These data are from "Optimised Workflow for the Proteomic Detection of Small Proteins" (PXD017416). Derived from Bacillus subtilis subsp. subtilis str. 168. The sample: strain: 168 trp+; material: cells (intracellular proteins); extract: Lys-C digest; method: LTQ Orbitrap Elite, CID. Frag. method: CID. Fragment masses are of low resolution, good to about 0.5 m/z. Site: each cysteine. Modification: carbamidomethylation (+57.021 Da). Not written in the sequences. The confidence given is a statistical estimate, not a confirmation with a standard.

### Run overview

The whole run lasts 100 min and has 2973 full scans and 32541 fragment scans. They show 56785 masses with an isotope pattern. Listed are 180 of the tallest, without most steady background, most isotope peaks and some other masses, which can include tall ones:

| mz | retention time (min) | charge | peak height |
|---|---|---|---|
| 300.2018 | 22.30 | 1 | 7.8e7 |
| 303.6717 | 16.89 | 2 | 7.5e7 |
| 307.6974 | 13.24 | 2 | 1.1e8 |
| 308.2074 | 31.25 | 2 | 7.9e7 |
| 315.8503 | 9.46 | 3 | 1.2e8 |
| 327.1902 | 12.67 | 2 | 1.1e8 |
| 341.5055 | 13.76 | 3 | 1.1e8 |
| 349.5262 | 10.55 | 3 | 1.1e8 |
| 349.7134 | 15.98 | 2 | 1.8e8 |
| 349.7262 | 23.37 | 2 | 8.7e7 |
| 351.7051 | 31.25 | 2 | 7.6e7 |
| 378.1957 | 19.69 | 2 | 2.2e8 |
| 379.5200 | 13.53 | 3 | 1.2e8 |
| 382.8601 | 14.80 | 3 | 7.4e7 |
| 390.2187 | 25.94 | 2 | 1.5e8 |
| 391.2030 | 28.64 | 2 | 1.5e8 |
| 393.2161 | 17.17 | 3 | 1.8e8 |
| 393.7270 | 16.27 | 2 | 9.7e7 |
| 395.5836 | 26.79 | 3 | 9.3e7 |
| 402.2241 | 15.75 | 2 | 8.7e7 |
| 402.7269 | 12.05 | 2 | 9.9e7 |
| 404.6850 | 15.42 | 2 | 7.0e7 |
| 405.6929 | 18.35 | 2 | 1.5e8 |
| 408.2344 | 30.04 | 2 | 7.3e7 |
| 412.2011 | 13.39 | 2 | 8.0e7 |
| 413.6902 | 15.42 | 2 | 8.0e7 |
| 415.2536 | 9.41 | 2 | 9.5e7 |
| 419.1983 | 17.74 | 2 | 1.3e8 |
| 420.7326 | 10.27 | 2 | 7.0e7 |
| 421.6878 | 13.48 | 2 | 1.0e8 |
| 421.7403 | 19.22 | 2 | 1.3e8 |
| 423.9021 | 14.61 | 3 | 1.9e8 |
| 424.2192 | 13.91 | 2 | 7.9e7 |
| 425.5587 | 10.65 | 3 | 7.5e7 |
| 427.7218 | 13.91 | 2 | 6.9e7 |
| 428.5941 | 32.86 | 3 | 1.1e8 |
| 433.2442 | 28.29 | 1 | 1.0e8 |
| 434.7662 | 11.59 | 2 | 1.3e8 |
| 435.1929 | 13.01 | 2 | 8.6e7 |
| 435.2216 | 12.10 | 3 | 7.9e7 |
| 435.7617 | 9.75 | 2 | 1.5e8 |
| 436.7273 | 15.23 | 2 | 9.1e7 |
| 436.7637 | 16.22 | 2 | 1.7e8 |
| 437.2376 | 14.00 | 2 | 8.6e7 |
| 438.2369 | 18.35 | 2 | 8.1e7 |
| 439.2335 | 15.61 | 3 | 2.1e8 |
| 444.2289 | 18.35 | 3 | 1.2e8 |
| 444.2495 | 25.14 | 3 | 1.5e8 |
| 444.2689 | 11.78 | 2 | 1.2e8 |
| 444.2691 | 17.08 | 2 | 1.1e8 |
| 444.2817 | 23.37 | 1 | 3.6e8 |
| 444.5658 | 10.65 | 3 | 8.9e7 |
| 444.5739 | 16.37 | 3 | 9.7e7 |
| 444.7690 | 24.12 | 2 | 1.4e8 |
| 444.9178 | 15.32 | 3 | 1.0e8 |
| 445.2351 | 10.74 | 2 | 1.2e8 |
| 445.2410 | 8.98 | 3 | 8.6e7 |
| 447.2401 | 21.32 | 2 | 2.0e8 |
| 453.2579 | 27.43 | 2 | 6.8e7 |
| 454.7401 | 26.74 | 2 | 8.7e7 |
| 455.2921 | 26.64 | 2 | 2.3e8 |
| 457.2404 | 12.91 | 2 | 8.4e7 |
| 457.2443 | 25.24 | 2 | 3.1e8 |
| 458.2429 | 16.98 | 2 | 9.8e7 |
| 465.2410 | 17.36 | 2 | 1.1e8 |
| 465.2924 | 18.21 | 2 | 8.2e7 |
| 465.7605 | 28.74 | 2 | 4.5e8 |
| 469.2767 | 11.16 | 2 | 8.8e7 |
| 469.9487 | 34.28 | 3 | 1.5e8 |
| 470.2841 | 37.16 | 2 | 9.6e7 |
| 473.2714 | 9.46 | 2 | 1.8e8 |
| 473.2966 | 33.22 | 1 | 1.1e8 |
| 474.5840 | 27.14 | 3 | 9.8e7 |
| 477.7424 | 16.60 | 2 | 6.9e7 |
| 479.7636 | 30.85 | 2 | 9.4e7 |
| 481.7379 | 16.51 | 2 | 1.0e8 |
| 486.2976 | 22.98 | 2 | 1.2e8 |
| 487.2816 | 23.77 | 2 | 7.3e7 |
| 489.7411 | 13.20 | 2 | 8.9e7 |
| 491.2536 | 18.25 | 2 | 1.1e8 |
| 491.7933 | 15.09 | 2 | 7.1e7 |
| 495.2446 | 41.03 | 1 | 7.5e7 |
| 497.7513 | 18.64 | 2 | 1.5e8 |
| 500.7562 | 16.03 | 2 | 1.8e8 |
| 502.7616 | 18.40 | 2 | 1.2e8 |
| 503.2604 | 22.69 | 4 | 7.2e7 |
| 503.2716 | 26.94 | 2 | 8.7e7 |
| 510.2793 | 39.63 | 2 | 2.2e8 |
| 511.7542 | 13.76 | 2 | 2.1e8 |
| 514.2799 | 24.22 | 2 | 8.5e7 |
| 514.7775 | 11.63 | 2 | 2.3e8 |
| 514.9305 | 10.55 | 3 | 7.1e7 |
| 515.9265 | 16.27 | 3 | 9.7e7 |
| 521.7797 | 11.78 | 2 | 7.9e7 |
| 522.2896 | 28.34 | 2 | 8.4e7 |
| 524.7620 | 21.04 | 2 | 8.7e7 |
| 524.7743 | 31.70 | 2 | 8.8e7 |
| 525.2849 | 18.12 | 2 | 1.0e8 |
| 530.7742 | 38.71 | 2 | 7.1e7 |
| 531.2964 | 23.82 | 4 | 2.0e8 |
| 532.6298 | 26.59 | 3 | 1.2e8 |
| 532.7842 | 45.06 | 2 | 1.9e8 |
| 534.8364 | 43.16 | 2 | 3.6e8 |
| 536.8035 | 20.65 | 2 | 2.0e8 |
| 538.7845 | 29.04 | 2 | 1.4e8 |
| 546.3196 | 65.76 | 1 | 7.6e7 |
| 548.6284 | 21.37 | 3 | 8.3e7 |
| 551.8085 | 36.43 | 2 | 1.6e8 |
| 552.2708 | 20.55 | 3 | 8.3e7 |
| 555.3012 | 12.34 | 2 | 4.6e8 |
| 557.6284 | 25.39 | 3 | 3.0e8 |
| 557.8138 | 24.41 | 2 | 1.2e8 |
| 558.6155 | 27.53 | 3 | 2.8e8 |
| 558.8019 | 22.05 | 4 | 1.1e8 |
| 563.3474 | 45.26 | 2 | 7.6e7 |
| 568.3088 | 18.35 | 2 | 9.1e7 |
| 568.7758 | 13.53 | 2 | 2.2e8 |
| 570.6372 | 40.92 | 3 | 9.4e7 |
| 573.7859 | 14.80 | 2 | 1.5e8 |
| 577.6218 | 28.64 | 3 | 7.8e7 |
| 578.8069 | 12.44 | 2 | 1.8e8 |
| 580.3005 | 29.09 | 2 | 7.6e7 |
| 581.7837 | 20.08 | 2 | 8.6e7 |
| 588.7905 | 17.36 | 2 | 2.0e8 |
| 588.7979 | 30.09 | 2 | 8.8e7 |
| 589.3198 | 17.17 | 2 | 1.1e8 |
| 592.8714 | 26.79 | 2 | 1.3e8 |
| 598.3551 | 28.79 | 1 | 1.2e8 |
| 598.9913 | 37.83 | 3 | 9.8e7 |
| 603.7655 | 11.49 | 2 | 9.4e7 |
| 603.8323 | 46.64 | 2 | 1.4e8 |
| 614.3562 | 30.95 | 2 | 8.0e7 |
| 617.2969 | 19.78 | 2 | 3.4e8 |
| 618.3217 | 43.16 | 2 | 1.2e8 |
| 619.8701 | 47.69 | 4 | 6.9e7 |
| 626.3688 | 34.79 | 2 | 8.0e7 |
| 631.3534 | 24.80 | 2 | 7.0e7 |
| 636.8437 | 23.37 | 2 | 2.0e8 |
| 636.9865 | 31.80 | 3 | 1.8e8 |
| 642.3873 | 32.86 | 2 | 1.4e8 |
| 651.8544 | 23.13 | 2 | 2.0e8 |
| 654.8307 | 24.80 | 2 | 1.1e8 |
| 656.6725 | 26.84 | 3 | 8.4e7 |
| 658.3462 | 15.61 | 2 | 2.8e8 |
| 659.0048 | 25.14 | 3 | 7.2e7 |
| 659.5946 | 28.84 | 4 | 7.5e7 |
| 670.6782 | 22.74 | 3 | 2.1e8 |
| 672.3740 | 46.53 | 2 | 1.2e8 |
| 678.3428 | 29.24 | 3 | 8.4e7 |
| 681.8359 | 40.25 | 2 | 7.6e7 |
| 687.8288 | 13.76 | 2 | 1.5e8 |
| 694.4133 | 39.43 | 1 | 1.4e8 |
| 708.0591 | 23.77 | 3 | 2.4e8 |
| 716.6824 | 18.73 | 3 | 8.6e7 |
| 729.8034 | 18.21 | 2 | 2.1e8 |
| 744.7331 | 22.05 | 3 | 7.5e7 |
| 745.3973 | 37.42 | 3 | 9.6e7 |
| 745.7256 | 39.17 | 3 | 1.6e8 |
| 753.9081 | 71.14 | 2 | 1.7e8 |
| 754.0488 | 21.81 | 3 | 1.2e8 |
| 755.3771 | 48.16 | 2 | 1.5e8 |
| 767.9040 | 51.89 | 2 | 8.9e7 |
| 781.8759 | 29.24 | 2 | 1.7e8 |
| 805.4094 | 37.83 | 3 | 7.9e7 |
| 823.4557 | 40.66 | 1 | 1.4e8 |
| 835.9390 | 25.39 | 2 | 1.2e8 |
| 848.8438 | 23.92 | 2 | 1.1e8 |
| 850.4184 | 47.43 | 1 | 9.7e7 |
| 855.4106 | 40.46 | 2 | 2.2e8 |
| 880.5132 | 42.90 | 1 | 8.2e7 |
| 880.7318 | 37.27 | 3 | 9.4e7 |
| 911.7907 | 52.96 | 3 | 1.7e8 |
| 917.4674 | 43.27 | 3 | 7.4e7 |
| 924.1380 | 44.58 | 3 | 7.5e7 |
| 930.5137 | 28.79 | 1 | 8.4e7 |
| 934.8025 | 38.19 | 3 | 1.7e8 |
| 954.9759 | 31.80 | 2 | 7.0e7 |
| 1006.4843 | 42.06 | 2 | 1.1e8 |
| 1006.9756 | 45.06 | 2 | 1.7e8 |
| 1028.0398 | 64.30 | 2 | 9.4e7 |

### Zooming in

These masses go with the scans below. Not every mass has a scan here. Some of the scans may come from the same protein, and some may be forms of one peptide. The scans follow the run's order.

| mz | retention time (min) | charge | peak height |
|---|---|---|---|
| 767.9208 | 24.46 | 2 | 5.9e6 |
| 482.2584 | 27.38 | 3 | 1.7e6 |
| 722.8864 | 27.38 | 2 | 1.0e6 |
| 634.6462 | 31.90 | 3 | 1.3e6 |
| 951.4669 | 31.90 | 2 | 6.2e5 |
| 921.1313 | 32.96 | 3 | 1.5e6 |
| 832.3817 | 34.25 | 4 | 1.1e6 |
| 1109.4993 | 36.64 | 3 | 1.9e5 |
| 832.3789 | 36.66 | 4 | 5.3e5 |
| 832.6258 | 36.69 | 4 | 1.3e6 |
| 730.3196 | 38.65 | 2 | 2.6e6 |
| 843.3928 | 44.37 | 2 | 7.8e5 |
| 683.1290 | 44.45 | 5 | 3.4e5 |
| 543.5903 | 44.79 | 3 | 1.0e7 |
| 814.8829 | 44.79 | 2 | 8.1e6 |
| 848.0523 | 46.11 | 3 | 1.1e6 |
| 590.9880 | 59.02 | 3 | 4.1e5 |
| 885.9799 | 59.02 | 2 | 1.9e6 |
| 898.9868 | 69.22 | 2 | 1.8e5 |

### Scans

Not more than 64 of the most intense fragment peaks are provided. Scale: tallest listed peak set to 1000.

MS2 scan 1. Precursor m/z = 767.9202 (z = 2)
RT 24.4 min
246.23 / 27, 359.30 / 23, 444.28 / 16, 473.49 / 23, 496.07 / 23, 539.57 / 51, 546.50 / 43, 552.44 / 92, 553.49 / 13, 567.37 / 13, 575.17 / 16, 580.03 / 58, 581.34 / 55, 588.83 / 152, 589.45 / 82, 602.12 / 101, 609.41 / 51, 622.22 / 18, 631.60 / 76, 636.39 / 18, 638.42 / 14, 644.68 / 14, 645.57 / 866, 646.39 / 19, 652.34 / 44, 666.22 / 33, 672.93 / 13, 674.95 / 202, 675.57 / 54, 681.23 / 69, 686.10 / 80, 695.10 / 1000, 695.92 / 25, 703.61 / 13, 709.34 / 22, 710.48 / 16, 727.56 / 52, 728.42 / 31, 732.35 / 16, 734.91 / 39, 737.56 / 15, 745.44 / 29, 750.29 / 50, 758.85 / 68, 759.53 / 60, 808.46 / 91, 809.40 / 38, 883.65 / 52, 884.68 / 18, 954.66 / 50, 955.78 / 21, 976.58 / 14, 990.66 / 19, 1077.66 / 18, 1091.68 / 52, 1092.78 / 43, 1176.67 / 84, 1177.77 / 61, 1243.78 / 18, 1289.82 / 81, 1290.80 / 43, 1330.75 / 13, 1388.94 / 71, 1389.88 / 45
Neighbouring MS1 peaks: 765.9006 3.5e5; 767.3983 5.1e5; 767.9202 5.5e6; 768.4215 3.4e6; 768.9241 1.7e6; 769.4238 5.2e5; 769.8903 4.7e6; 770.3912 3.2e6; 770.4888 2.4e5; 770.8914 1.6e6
Interpretation: none found

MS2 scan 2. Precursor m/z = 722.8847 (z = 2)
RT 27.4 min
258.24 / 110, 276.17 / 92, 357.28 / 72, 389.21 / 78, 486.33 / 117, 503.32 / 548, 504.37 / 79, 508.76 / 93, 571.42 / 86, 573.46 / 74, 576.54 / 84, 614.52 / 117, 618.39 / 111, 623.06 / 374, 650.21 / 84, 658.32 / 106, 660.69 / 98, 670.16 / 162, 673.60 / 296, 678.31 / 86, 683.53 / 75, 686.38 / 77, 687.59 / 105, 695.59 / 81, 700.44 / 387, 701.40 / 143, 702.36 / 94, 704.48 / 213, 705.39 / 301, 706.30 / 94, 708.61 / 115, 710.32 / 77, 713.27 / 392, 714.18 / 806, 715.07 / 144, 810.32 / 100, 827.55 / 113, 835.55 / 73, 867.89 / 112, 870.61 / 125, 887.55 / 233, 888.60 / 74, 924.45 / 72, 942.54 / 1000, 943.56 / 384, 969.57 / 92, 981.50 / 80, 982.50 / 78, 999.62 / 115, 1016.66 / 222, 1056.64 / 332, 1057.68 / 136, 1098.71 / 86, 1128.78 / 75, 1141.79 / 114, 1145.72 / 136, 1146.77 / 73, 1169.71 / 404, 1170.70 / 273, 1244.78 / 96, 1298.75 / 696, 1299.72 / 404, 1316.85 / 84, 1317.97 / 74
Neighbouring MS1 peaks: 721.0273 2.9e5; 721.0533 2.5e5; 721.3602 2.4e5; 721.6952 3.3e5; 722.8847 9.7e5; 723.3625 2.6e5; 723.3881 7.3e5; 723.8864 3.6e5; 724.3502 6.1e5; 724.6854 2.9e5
Interpretation: VTVEERLDNLEK (prob. 0.99)
Annotation: 276.17 y2 +EK; 389.21 y3 +L; 503.32 y4 +N; 618.39 y5 +D; 887.55 y7 +RL; 1016.66 y8 +E; 508.76 y8^2; 1145.72 y9 +E; 573.46 y9^2; 1244.78 y10 +V; 623.06 y10^2; 673.60 y11^2 +T; 827.55 b7; 942.54 b8 +D; 1056.64 b9 +N; 1169.71 b10 +L; 1298.75 b11 +E; 258.24 y2-H2O; 486.33 y4-NH3; 357.28 y6-H2O^2; 999.62 y8-NH3; 1128.78 y9-NH3; 924.45 b8-H2O; 686.38 a6; 714.18 precursor-H2O^2; 504.37 y4 13C; 888.60 y7 13C; 943.56 b8 13C; 1057.68 b9 13C; 1146.77 y9 13C; 1170.70 b10 13C; 1299.72 b11 13C

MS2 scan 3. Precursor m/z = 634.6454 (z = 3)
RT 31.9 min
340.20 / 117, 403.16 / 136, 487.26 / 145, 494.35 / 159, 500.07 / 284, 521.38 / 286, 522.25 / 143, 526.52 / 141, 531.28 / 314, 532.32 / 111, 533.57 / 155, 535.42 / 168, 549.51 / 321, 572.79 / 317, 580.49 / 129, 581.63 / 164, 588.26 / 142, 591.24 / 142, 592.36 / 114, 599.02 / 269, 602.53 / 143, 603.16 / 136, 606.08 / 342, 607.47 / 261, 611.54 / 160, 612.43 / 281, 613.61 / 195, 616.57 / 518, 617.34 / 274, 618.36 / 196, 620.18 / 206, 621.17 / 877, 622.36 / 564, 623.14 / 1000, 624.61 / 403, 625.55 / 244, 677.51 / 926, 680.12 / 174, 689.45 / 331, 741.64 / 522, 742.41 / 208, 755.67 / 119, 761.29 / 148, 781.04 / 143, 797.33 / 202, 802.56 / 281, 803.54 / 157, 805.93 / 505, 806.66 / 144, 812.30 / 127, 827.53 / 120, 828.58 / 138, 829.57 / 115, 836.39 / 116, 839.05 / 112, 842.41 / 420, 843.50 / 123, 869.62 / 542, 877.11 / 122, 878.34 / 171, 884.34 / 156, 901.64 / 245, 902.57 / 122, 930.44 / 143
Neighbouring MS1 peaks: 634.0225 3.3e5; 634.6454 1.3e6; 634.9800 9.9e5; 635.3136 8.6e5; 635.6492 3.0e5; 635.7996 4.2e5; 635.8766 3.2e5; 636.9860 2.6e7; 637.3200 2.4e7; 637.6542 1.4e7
Interpretation: QYQELRELTSQYTDK (prob. 0.99)
Annotation: 526.52 y4; 741.64 y6 +SQ; 842.41 y7 +T; 621.17 y10^2 +REL; 677.51 y11^2 +L; 805.93 y13^2 +QE; 549.51 b4; 581.63 b9^2; 843.50 y7 13C

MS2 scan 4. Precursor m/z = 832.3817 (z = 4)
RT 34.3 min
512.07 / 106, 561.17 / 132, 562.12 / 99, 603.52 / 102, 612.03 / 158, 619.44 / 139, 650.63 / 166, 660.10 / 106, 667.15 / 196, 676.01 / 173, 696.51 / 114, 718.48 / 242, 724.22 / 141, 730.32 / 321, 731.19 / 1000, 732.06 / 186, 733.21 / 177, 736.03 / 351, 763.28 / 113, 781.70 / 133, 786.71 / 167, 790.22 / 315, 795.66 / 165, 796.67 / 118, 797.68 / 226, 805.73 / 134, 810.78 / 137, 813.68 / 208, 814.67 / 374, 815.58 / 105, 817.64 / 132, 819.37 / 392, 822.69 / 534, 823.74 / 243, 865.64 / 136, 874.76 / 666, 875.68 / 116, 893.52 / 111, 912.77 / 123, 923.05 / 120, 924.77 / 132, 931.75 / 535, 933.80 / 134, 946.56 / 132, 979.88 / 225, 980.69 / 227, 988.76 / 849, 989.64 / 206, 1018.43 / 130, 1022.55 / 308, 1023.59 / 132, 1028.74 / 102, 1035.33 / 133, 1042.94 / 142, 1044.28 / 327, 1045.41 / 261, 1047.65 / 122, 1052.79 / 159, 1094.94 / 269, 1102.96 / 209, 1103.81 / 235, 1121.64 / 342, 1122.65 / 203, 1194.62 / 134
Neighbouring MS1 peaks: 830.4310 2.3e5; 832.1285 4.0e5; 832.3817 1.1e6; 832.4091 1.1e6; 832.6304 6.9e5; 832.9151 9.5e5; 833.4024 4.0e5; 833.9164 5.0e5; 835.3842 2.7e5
Interpretation: SLNRMQYEVTQNNGTEPPFQNEYWDHK at M+1 (prob. 0.50); alternatively SLNRMQYEVTQNN(deam)GTEPPFQNEYWDHK (prob. 0.30)
Annotation, taking the likeliest candidate: 874.76 y14^2; 931.75 y15^2 +N; 988.76 y16^2 +N; 1052.79 y17^2 +Q; 1102.96 y18^2 +T; 736.03 y18^3; 730.32 b6; 893.52 b7 +Y; 1022.55 b8 +E; 512.07 b8^2; 1121.64 b9 +V; 612.03 b10^2 +T; 676.01 b11^2 +Q; 790.22 b13^2 +NN; 933.80 b16^2 +GTE; 1023.59 b8 13C; 1122.65 b9 13C

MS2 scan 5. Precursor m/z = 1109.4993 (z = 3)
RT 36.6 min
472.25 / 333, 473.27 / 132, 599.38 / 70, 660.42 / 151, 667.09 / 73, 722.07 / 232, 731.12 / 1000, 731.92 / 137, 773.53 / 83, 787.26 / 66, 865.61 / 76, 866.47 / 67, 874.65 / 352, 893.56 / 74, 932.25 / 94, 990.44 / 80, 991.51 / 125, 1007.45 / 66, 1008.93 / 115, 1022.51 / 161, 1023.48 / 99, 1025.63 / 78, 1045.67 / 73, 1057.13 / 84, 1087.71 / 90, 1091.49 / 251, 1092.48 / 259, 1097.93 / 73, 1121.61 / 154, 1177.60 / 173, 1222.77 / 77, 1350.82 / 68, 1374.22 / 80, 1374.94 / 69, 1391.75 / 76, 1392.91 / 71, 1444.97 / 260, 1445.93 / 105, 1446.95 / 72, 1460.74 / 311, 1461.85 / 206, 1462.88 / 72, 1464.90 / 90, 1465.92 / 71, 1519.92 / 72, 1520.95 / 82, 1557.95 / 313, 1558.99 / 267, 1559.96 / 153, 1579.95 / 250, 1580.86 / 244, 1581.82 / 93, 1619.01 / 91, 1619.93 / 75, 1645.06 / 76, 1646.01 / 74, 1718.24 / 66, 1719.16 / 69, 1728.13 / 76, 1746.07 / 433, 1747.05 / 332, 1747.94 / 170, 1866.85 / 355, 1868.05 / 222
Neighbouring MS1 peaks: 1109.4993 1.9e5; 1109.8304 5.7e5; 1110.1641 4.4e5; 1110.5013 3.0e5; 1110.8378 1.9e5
Interpretation: SLNRMQYEVTQNN(deam)GTEPPFQNEYWDHK (prob. 0.85)
Annotation: 991.51 y7; 1460.74 y11; 731.12 y11^2; 874.65 y14^2 +GTE; 932.25 y15^2 +N(deam); 893.56 b7; 1022.51 b8 +E; 1121.61 b9 +V; 1222.77 b10 +T; 1350.82 b11 +Q; 1866.85 b16; 1464.90 b24^2; 1023.48 b8 13C; 1461.85 y11 13C; 1868.05 b16 13C

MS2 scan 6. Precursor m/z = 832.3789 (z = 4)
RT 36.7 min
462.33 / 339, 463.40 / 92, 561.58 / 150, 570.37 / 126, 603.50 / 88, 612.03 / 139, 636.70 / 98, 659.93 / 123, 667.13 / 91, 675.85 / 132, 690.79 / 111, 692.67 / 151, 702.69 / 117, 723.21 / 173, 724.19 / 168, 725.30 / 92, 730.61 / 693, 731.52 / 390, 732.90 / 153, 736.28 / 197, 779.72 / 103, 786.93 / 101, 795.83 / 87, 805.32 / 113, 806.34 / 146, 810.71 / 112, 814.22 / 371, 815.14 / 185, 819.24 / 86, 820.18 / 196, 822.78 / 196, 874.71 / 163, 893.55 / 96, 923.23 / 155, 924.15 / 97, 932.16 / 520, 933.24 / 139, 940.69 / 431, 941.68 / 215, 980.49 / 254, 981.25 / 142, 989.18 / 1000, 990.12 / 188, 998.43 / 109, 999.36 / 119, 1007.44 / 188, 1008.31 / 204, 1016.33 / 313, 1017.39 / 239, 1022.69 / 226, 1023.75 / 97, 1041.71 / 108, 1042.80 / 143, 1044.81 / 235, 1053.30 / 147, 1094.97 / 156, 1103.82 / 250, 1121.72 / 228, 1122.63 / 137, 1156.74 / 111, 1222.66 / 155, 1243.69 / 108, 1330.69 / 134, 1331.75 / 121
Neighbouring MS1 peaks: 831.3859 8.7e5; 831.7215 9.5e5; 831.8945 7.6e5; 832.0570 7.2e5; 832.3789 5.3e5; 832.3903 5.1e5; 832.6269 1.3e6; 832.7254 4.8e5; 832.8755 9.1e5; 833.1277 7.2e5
Interpretation: SLNRMQYEVTQNNGTEPPFQN(deam)EYWDHK (prob. 0.30); alternatively SLNRMQYEVTQNNGTEPPFQ(deam)NEYWDHK (prob. 0.30)
Annotation, taking the likeliest candidate: 932.16 y15^2; 989.18 y16^2 +N; 1053.30 y17^2 +Q; 730.61 b6; 893.55 b7 +Y; 1022.69 b8 +E; 1121.72 b9 +V; 1222.66 b10 +T; 612.03 b10^2; 731.52 b6 13C; 1023.75 b8 13C; 1122.63 b9 13C

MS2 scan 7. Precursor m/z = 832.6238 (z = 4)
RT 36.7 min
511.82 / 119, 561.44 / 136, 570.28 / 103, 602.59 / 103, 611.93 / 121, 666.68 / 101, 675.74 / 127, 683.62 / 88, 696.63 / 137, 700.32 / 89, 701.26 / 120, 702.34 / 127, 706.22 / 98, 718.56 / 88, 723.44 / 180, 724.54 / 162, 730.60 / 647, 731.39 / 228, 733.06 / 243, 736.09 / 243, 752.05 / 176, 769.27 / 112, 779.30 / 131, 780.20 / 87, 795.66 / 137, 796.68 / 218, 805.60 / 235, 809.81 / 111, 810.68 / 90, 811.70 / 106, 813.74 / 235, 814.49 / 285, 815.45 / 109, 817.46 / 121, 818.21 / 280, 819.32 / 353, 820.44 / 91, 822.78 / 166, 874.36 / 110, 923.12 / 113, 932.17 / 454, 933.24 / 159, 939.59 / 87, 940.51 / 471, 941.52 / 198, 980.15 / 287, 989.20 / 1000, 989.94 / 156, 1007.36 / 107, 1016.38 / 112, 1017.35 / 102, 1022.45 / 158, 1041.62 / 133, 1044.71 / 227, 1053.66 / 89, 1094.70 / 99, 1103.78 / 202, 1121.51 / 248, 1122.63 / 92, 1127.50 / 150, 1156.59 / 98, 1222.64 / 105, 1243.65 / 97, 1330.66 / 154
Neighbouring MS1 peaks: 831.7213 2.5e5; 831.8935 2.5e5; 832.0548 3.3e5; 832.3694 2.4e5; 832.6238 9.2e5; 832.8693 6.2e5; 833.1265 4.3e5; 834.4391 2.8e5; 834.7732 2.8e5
Interpretation: SLNRMQYEVTQNNGTEPPFQN(deam)EYWDHK at M+1 (prob. 0.30); alternatively SLNRMQYEVTQN(deam)N(deam)GTEPPFQNEYWDHK (prob. 0.15); alternatively SLNRMQYEVTQNN(deam)GTEPPFQN(deam)EYWDHK (prob. 0.15); alternatively SLNRMQYEVTQNN(deam)GTEPPFQ(deam)NEYWDHK (prob. 0.15)
Annotation, taking the likeliest candidate: 932.17 y15^2; 989.20 y16^2 +N; 1022.45 b8; 511.82 b8^2; 1121.51 b9 +V; 561.44 b9^2; 1222.64 b10 +T; 611.93 b10^2; 733.06 b12^2 +QN; 1103.78 y18^2 or b19^2; 1122.63 b9 13C

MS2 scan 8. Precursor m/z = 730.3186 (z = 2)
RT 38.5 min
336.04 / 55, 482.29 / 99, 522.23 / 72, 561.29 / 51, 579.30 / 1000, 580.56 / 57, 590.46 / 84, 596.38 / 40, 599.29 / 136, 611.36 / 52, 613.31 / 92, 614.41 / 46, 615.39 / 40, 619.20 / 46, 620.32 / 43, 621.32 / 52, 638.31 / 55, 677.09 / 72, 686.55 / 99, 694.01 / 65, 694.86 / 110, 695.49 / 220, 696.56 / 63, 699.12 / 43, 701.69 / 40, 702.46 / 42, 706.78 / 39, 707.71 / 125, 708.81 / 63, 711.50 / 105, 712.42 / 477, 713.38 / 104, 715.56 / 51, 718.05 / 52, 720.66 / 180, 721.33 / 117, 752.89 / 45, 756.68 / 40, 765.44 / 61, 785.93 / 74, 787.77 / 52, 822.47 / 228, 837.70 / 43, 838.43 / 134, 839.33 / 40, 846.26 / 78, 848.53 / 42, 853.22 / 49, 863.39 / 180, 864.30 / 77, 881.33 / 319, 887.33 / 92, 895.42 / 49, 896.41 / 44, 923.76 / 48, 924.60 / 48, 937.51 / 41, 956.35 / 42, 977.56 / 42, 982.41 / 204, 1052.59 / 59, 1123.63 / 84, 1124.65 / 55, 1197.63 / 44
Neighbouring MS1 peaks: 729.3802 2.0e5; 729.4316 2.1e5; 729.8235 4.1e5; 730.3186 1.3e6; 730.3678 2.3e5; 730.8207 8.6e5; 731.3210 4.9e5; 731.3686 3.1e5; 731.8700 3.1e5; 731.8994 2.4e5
Interpretation: FDSQCGWPSFTK (prob. 0.99)
Annotation: 482.29 y4; 579.30 y5 +P; 765.44 y6 +W; 822.47 y7 +G; 982.41 y8 +C; 1197.63 y10 +SQ; 599.29 y10^2; 638.31 b5; 881.33 b7 +GW; 561.29 y5-H2O; 590.46 y10-H2O^2; 621.32 b5-NH3; 863.39 b7-H2O; 721.33 precursor-H2O^2

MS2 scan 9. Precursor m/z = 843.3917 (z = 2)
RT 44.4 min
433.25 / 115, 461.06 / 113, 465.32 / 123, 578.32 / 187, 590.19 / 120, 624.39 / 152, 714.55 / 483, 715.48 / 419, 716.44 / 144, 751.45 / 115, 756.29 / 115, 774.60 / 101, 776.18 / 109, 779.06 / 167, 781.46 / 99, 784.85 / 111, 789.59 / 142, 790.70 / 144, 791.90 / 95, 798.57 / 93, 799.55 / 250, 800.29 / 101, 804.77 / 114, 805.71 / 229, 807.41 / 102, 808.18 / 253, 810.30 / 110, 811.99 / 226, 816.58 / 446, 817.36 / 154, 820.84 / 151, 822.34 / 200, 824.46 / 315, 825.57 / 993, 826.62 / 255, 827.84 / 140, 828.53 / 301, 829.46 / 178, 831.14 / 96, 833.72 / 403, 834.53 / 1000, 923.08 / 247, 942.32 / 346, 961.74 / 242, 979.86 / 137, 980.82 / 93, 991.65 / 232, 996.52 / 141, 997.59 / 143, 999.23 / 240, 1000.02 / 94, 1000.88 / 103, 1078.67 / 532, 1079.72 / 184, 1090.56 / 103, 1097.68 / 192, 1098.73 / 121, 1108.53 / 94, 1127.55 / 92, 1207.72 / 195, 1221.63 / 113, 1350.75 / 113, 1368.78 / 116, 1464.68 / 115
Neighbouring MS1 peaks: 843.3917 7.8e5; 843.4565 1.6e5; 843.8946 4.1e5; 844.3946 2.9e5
Interpretation: no confident match

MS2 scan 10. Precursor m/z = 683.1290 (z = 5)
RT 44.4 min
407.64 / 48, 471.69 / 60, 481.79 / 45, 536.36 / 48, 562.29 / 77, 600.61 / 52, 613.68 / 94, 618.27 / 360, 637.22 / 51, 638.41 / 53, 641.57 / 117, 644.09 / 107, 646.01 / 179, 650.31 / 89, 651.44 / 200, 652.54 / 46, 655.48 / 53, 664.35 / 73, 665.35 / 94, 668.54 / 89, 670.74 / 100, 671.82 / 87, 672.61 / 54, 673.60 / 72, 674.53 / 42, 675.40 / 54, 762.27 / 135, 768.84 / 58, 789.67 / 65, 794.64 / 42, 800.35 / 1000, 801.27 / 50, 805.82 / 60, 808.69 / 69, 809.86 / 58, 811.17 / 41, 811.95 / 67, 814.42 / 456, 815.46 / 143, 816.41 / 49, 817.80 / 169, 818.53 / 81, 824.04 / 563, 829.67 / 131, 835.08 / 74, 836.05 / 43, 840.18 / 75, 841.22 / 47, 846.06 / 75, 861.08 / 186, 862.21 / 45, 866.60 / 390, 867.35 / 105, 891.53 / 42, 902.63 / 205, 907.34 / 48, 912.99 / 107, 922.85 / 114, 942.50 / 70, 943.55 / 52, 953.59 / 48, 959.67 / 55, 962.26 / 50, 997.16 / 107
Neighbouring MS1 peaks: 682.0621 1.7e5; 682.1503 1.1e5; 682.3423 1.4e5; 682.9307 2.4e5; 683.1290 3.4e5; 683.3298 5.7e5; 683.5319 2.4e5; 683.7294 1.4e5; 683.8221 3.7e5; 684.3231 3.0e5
Interpretation: REEFLSEAQSLVQHSRAEEGNAQYDLFEK at M+1 (prob. 0.50); alternatively REEFLSEAQSLVQHSRAEEGN(deam)AQYDLFEK (prob. 0.10); alternatively REEFLSEAQSLVQ(deam)HSRAEEGNAQYDLFEK (prob. 0.10); alternatively REEFLSEAQ(deam)SLVQHSRAEEGNAQYDLFEK (prob. 0.05)
Annotation, taking the likeliest candidate: 536.36 y4; 651.44 y5 +D; 814.42 y6 +Y; 942.50 y7 +Q; 912.99 y24^3; 562.29 b4; 675.40 b5 +L; 891.53 b7 +SE; 646.01 b11^2; 800.35 b21^3; 824.04 b22^3 +A; 866.60 b23^3 +Q; 997.16 b26^3 +YDL; 762.27 b6 or b20^3; 652.54 y5 13C; 815.46 y6 13C; 943.55 y7 13C

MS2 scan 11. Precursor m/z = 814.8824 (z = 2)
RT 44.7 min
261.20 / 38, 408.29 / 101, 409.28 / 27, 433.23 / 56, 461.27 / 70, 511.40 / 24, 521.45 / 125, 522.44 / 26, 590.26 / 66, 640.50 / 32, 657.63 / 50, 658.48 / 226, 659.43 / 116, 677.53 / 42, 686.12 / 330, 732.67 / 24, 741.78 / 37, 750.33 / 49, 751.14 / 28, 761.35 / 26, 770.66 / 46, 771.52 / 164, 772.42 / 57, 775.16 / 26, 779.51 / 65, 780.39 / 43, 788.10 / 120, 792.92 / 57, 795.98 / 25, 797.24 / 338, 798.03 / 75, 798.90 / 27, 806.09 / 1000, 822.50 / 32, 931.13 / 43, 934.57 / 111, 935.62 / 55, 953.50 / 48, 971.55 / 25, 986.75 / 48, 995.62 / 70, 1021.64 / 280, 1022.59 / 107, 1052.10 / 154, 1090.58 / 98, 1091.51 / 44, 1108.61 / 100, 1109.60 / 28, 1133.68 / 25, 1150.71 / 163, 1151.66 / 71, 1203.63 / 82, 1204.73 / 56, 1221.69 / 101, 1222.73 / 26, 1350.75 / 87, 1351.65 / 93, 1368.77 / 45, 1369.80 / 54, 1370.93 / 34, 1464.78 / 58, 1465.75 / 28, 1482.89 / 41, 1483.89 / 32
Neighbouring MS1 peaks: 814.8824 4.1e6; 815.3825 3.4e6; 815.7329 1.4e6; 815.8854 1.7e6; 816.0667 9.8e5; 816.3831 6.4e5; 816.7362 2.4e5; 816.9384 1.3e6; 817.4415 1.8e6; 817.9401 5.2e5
Interpretation: EEGYESYLHLFNK (prob. 0.99)
Annotation: 261.20 y2 +NK; 408.29 y3 +F; 521.45 y4 +L; 658.48 y5 +H; 771.52 y6 +L; 934.57 y7 +Y; 1021.64 y8 +S; 511.40 y8^2; 1150.71 y9 +E; 657.63 y10^2 +Y; 686.12 y11^2 +G; 971.55 b8; 1108.61 b9 +H; 1221.69 b10 +L; 1368.77 b11 +F; 640.50 y5-H2O; 1133.68 y9-NH3; 461.27 b4-H2O; 590.26 b5-H2O; 953.50 b8-H2O; 1090.58 b9-H2O; 1203.63 b10-H2O; 1350.75 b11-H2O; 1351.65 b11-NH3; 1464.78 b12-H2O; 806.09 precursor-H2O^2; 409.28 y3 13C; 522.44 y4 13C; 659.43 y5 13C; 772.42 y6 13C; 935.62 y7 13C; 1022.59 y8 13C; 1091.51 b9-H2O 13C; 1109.60 b9 13C; 1151.66 y9 13C; 1204.73 b10-H2O 13C; 1222.73 b10 13C

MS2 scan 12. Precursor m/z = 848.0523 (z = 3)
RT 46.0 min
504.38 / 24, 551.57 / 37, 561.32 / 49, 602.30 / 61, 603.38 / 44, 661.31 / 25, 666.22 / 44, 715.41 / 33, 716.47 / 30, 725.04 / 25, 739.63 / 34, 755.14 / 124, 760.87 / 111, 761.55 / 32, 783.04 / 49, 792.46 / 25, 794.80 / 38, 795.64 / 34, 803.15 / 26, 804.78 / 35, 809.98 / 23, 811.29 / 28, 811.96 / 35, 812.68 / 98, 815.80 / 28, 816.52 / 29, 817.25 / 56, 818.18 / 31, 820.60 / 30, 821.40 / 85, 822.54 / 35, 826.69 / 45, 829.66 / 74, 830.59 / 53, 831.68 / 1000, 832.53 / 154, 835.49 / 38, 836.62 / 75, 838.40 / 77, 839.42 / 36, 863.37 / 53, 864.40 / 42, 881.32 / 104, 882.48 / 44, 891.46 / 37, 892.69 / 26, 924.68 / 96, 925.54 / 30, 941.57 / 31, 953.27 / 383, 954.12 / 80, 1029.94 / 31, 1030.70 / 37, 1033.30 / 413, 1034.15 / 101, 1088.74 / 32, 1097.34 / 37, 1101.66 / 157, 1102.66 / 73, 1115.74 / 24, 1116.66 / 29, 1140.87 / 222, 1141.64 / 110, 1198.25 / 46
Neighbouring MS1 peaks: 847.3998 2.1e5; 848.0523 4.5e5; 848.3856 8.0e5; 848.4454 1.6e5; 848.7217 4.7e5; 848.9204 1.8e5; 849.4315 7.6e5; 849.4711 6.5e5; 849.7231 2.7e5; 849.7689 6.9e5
Interpretation: FDSQCGWPSFTKPIEEEVEEK (prob. 0.99)
Annotation: 504.38 y4; 891.46 y7 +EEE; 1101.66 y9 +PI; 783.04 y13^2; 831.68 y14^2 +P; 924.68 y15^2 +W; 953.27 y16^2 +G; 1033.30 y17^2 +C; 1140.87 y19^2 +SQ; 881.32 b7; 760.87 y19^3 or b13-H2O^2; 882.48 b7 13C; 1102.66 y9 13C

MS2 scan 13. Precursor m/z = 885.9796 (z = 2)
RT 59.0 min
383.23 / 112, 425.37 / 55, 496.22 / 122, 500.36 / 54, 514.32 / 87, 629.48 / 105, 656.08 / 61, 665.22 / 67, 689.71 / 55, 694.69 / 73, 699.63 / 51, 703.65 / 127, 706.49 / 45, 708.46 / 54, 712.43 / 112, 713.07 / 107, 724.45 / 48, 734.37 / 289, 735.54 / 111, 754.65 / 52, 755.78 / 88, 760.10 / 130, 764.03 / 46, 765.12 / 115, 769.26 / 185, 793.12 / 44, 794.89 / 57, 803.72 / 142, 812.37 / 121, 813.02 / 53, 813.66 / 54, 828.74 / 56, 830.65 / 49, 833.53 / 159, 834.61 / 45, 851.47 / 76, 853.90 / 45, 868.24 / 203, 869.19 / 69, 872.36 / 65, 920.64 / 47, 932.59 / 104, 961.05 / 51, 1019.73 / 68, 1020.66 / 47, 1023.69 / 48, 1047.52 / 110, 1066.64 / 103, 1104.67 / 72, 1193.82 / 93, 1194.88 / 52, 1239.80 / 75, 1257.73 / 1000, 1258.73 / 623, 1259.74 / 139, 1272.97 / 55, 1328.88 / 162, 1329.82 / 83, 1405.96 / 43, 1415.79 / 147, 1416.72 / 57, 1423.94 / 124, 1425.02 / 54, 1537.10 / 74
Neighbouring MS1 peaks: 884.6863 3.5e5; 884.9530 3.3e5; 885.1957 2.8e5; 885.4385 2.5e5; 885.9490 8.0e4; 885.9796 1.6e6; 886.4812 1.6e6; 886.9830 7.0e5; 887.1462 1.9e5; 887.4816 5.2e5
Interpretation: ELLSAPLDVVRTELSE (prob. 0.99)
Annotation: 734.37 y6; 833.53 y7 +V; 932.59 y8 +V; 1047.52 y9 +D; 1257.73 y11 +PL; 629.48 y11^2; 1328.88 y12 +A; 665.22 y12^2; 1415.79 y13 +S; 708.46 y13^2; 765.12 y14^2 +L; 514.32 b5; 724.45 b7 +PL; 1193.82 b11; 1423.94 b13 +TE; 712.43 b13^2; 1537.10 b14 +L; 769.26 b14^2; 1239.80 y11-H2O; 425.37 b4-H2O; 496.22 b5-H2O; 706.49 b7-H2O; 920.64 b9-H2O; 1019.73 b10-H2O; 1405.96 b13-H2O; 735.54 y6 13C; 834.61 y7 13C; 1020.66 b10-H2O 13C; 1194.88 b11 13C; 1258.73 y11 13C; 1329.82 y12 13C; 1416.72 y13 13C; 1425.02 b13 13C

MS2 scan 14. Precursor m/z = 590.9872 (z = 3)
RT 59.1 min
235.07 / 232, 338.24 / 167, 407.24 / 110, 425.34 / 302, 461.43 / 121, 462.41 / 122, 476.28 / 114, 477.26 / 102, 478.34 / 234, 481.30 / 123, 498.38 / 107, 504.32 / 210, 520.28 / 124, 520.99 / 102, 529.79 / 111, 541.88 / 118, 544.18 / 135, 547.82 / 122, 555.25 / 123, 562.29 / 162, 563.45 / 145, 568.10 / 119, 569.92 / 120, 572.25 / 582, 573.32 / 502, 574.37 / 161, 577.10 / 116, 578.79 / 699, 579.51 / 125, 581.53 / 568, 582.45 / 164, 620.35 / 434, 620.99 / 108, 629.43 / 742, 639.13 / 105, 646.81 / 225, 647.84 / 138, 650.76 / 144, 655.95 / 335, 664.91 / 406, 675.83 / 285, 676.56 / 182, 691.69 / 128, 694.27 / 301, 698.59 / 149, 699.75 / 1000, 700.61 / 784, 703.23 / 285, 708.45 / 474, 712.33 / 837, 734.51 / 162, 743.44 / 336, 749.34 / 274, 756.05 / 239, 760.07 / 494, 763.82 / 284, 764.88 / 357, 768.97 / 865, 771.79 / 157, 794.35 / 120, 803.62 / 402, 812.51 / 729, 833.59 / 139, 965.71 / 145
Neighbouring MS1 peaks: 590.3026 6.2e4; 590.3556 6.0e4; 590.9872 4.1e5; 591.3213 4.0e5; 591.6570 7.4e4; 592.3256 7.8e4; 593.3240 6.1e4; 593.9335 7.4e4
The same neutral mass as scan 13, at another charge and at about the same time. The peaks in common include that scan's b13^2, b14^2, y6, y7, y11^2, y12^2, y13^2 and y14^2.
Interpretation: ELLSAPLDVVRTELSE (prob. 0.99)
Annotation: 235.07 y2 +SE; 734.51 y6; 833.59 y7 +V; 629.43 y11^2; 664.91 y12^2 +A; 708.45 y13^2 +S; 764.88 y14^2 +L; 712.33 b13^2; 768.97 b14^2 +L; 812.51 b15^2 +S; 338.24 b3-H2O

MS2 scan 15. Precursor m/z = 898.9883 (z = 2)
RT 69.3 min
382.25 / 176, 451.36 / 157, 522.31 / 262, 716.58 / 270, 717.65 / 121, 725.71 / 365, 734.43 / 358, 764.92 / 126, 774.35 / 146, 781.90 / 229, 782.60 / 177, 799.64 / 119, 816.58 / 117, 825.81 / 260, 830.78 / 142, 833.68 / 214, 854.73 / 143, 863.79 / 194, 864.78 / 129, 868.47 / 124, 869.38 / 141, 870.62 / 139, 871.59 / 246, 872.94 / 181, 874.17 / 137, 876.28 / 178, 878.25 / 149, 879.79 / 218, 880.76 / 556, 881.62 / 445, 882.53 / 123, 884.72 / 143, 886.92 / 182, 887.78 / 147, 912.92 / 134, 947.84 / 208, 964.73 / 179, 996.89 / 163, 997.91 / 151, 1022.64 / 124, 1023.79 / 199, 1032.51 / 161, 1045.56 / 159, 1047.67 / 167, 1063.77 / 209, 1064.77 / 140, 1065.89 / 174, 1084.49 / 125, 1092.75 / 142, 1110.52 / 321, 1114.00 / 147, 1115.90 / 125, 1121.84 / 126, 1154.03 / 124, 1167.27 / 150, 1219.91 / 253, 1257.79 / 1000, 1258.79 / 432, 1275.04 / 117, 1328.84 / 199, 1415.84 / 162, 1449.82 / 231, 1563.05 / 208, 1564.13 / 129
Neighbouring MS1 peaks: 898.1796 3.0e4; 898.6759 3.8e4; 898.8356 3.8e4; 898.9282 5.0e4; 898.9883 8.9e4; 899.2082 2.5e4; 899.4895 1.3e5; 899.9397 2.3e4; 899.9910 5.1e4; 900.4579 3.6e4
Relative to scan 13, the neutral mass is about 26.02 Da heavier. Shared peaks include that scan's y6, y7, y9, y11, y12 and y13. Shifted by that mass, divided by the ion's charge: scan 13's b11 to 1219.91, b13 to 1449.82, b13^2 to 725.71, b14 to 1563.05.
Interpretation: (+26)-ELLSAPLDVVRTELSE (prob. 0.85)
Annotation: 734.43 y6; 833.68 y7 +V; 1047.67 y9 +DV; 1257.79 y11 +PL; 1328.84 y12 +A; 1415.84 y13 +S; 382.25 b3 +(+26)-ELL; 964.73 b9; 1063.77 b10 +V; 1219.91 b11 +R; 1449.82 b13 +TE; 725.71 b13^2; 1563.05 b14 +L; 825.81 b15^2 +S; 816.58 y7-NH3; 451.36 b4-H2O; 1064.77 b10 13C; 1258.79 y11 13C; 1564.13 b14 13C

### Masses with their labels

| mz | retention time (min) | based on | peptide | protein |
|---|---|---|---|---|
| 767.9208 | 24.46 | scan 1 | no label | - |
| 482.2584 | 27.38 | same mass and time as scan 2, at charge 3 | VTVEERLDNLEK | yqxJ |
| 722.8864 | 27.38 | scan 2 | VTVEERLDNLEK | yqxJ |
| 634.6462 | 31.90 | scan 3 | QYQELRELTSQYTDK | yqxJ |
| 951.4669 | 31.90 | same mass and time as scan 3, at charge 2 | QYQELRELTSQYTDK | yqxJ |
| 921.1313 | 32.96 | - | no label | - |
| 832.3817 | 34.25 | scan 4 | SLNRMQYEVTQNNGTEPPFQNEYWDHK at M+1 (uncertain) | msrB, if the peptide is right |
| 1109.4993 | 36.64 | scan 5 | SLNRMQYEVTQNN(deam)GTEPPFQNEYWDHK | msrB |
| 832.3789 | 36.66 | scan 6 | SLNRMQYEVTQNNGTEPPFQN(deam)EYWDHK (only a guess) | msrB, if the peptide is right |
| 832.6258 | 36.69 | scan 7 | SLNRMQYEVTQNNGTEPPFQN(deam)EYWDHK at M+1 (only a guess) | msrB, if the peptide is right |
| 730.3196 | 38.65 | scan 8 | FDSQCGWPSFTK | msrB |
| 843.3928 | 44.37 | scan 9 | no label | - |
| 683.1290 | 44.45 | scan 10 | REEFLSEAQSLVQHSRAEEGNAQYDLFEK at M+1 (uncertain) | ycnE, if the peptide is right |
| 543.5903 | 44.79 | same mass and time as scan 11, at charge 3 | EEGYESYLHLFNK | msrB |
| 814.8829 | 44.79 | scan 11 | EEGYESYLHLFNK | msrB |
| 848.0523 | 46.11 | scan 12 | FDSQCGWPSFTKPIEEEVEEK | msrB |
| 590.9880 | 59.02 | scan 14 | ELLSAPLDVVRTELSE | ycnE |
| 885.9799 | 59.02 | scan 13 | ELLSAPLDVVRTELSE | ycnE |
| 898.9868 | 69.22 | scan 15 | (+26)-ELLSAPLDVVRTELSE | ycnE |

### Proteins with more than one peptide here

- Scans 2 and 3: 2 peptides of Uncharacterized protein YqxJ (yqxJ, P24809). These scans cover residues 2-13 and 50-64 of its 120 residues.
- Scans 5, 8, 11 and 12: 4 peptides of Peptide methionine sulfoxide reductase MsrB (msrB, P54155). These scans cover residues 11-37, 58-78 and 131-143 of its 143 residues. Scans 4, 6 and 7 may belong here too.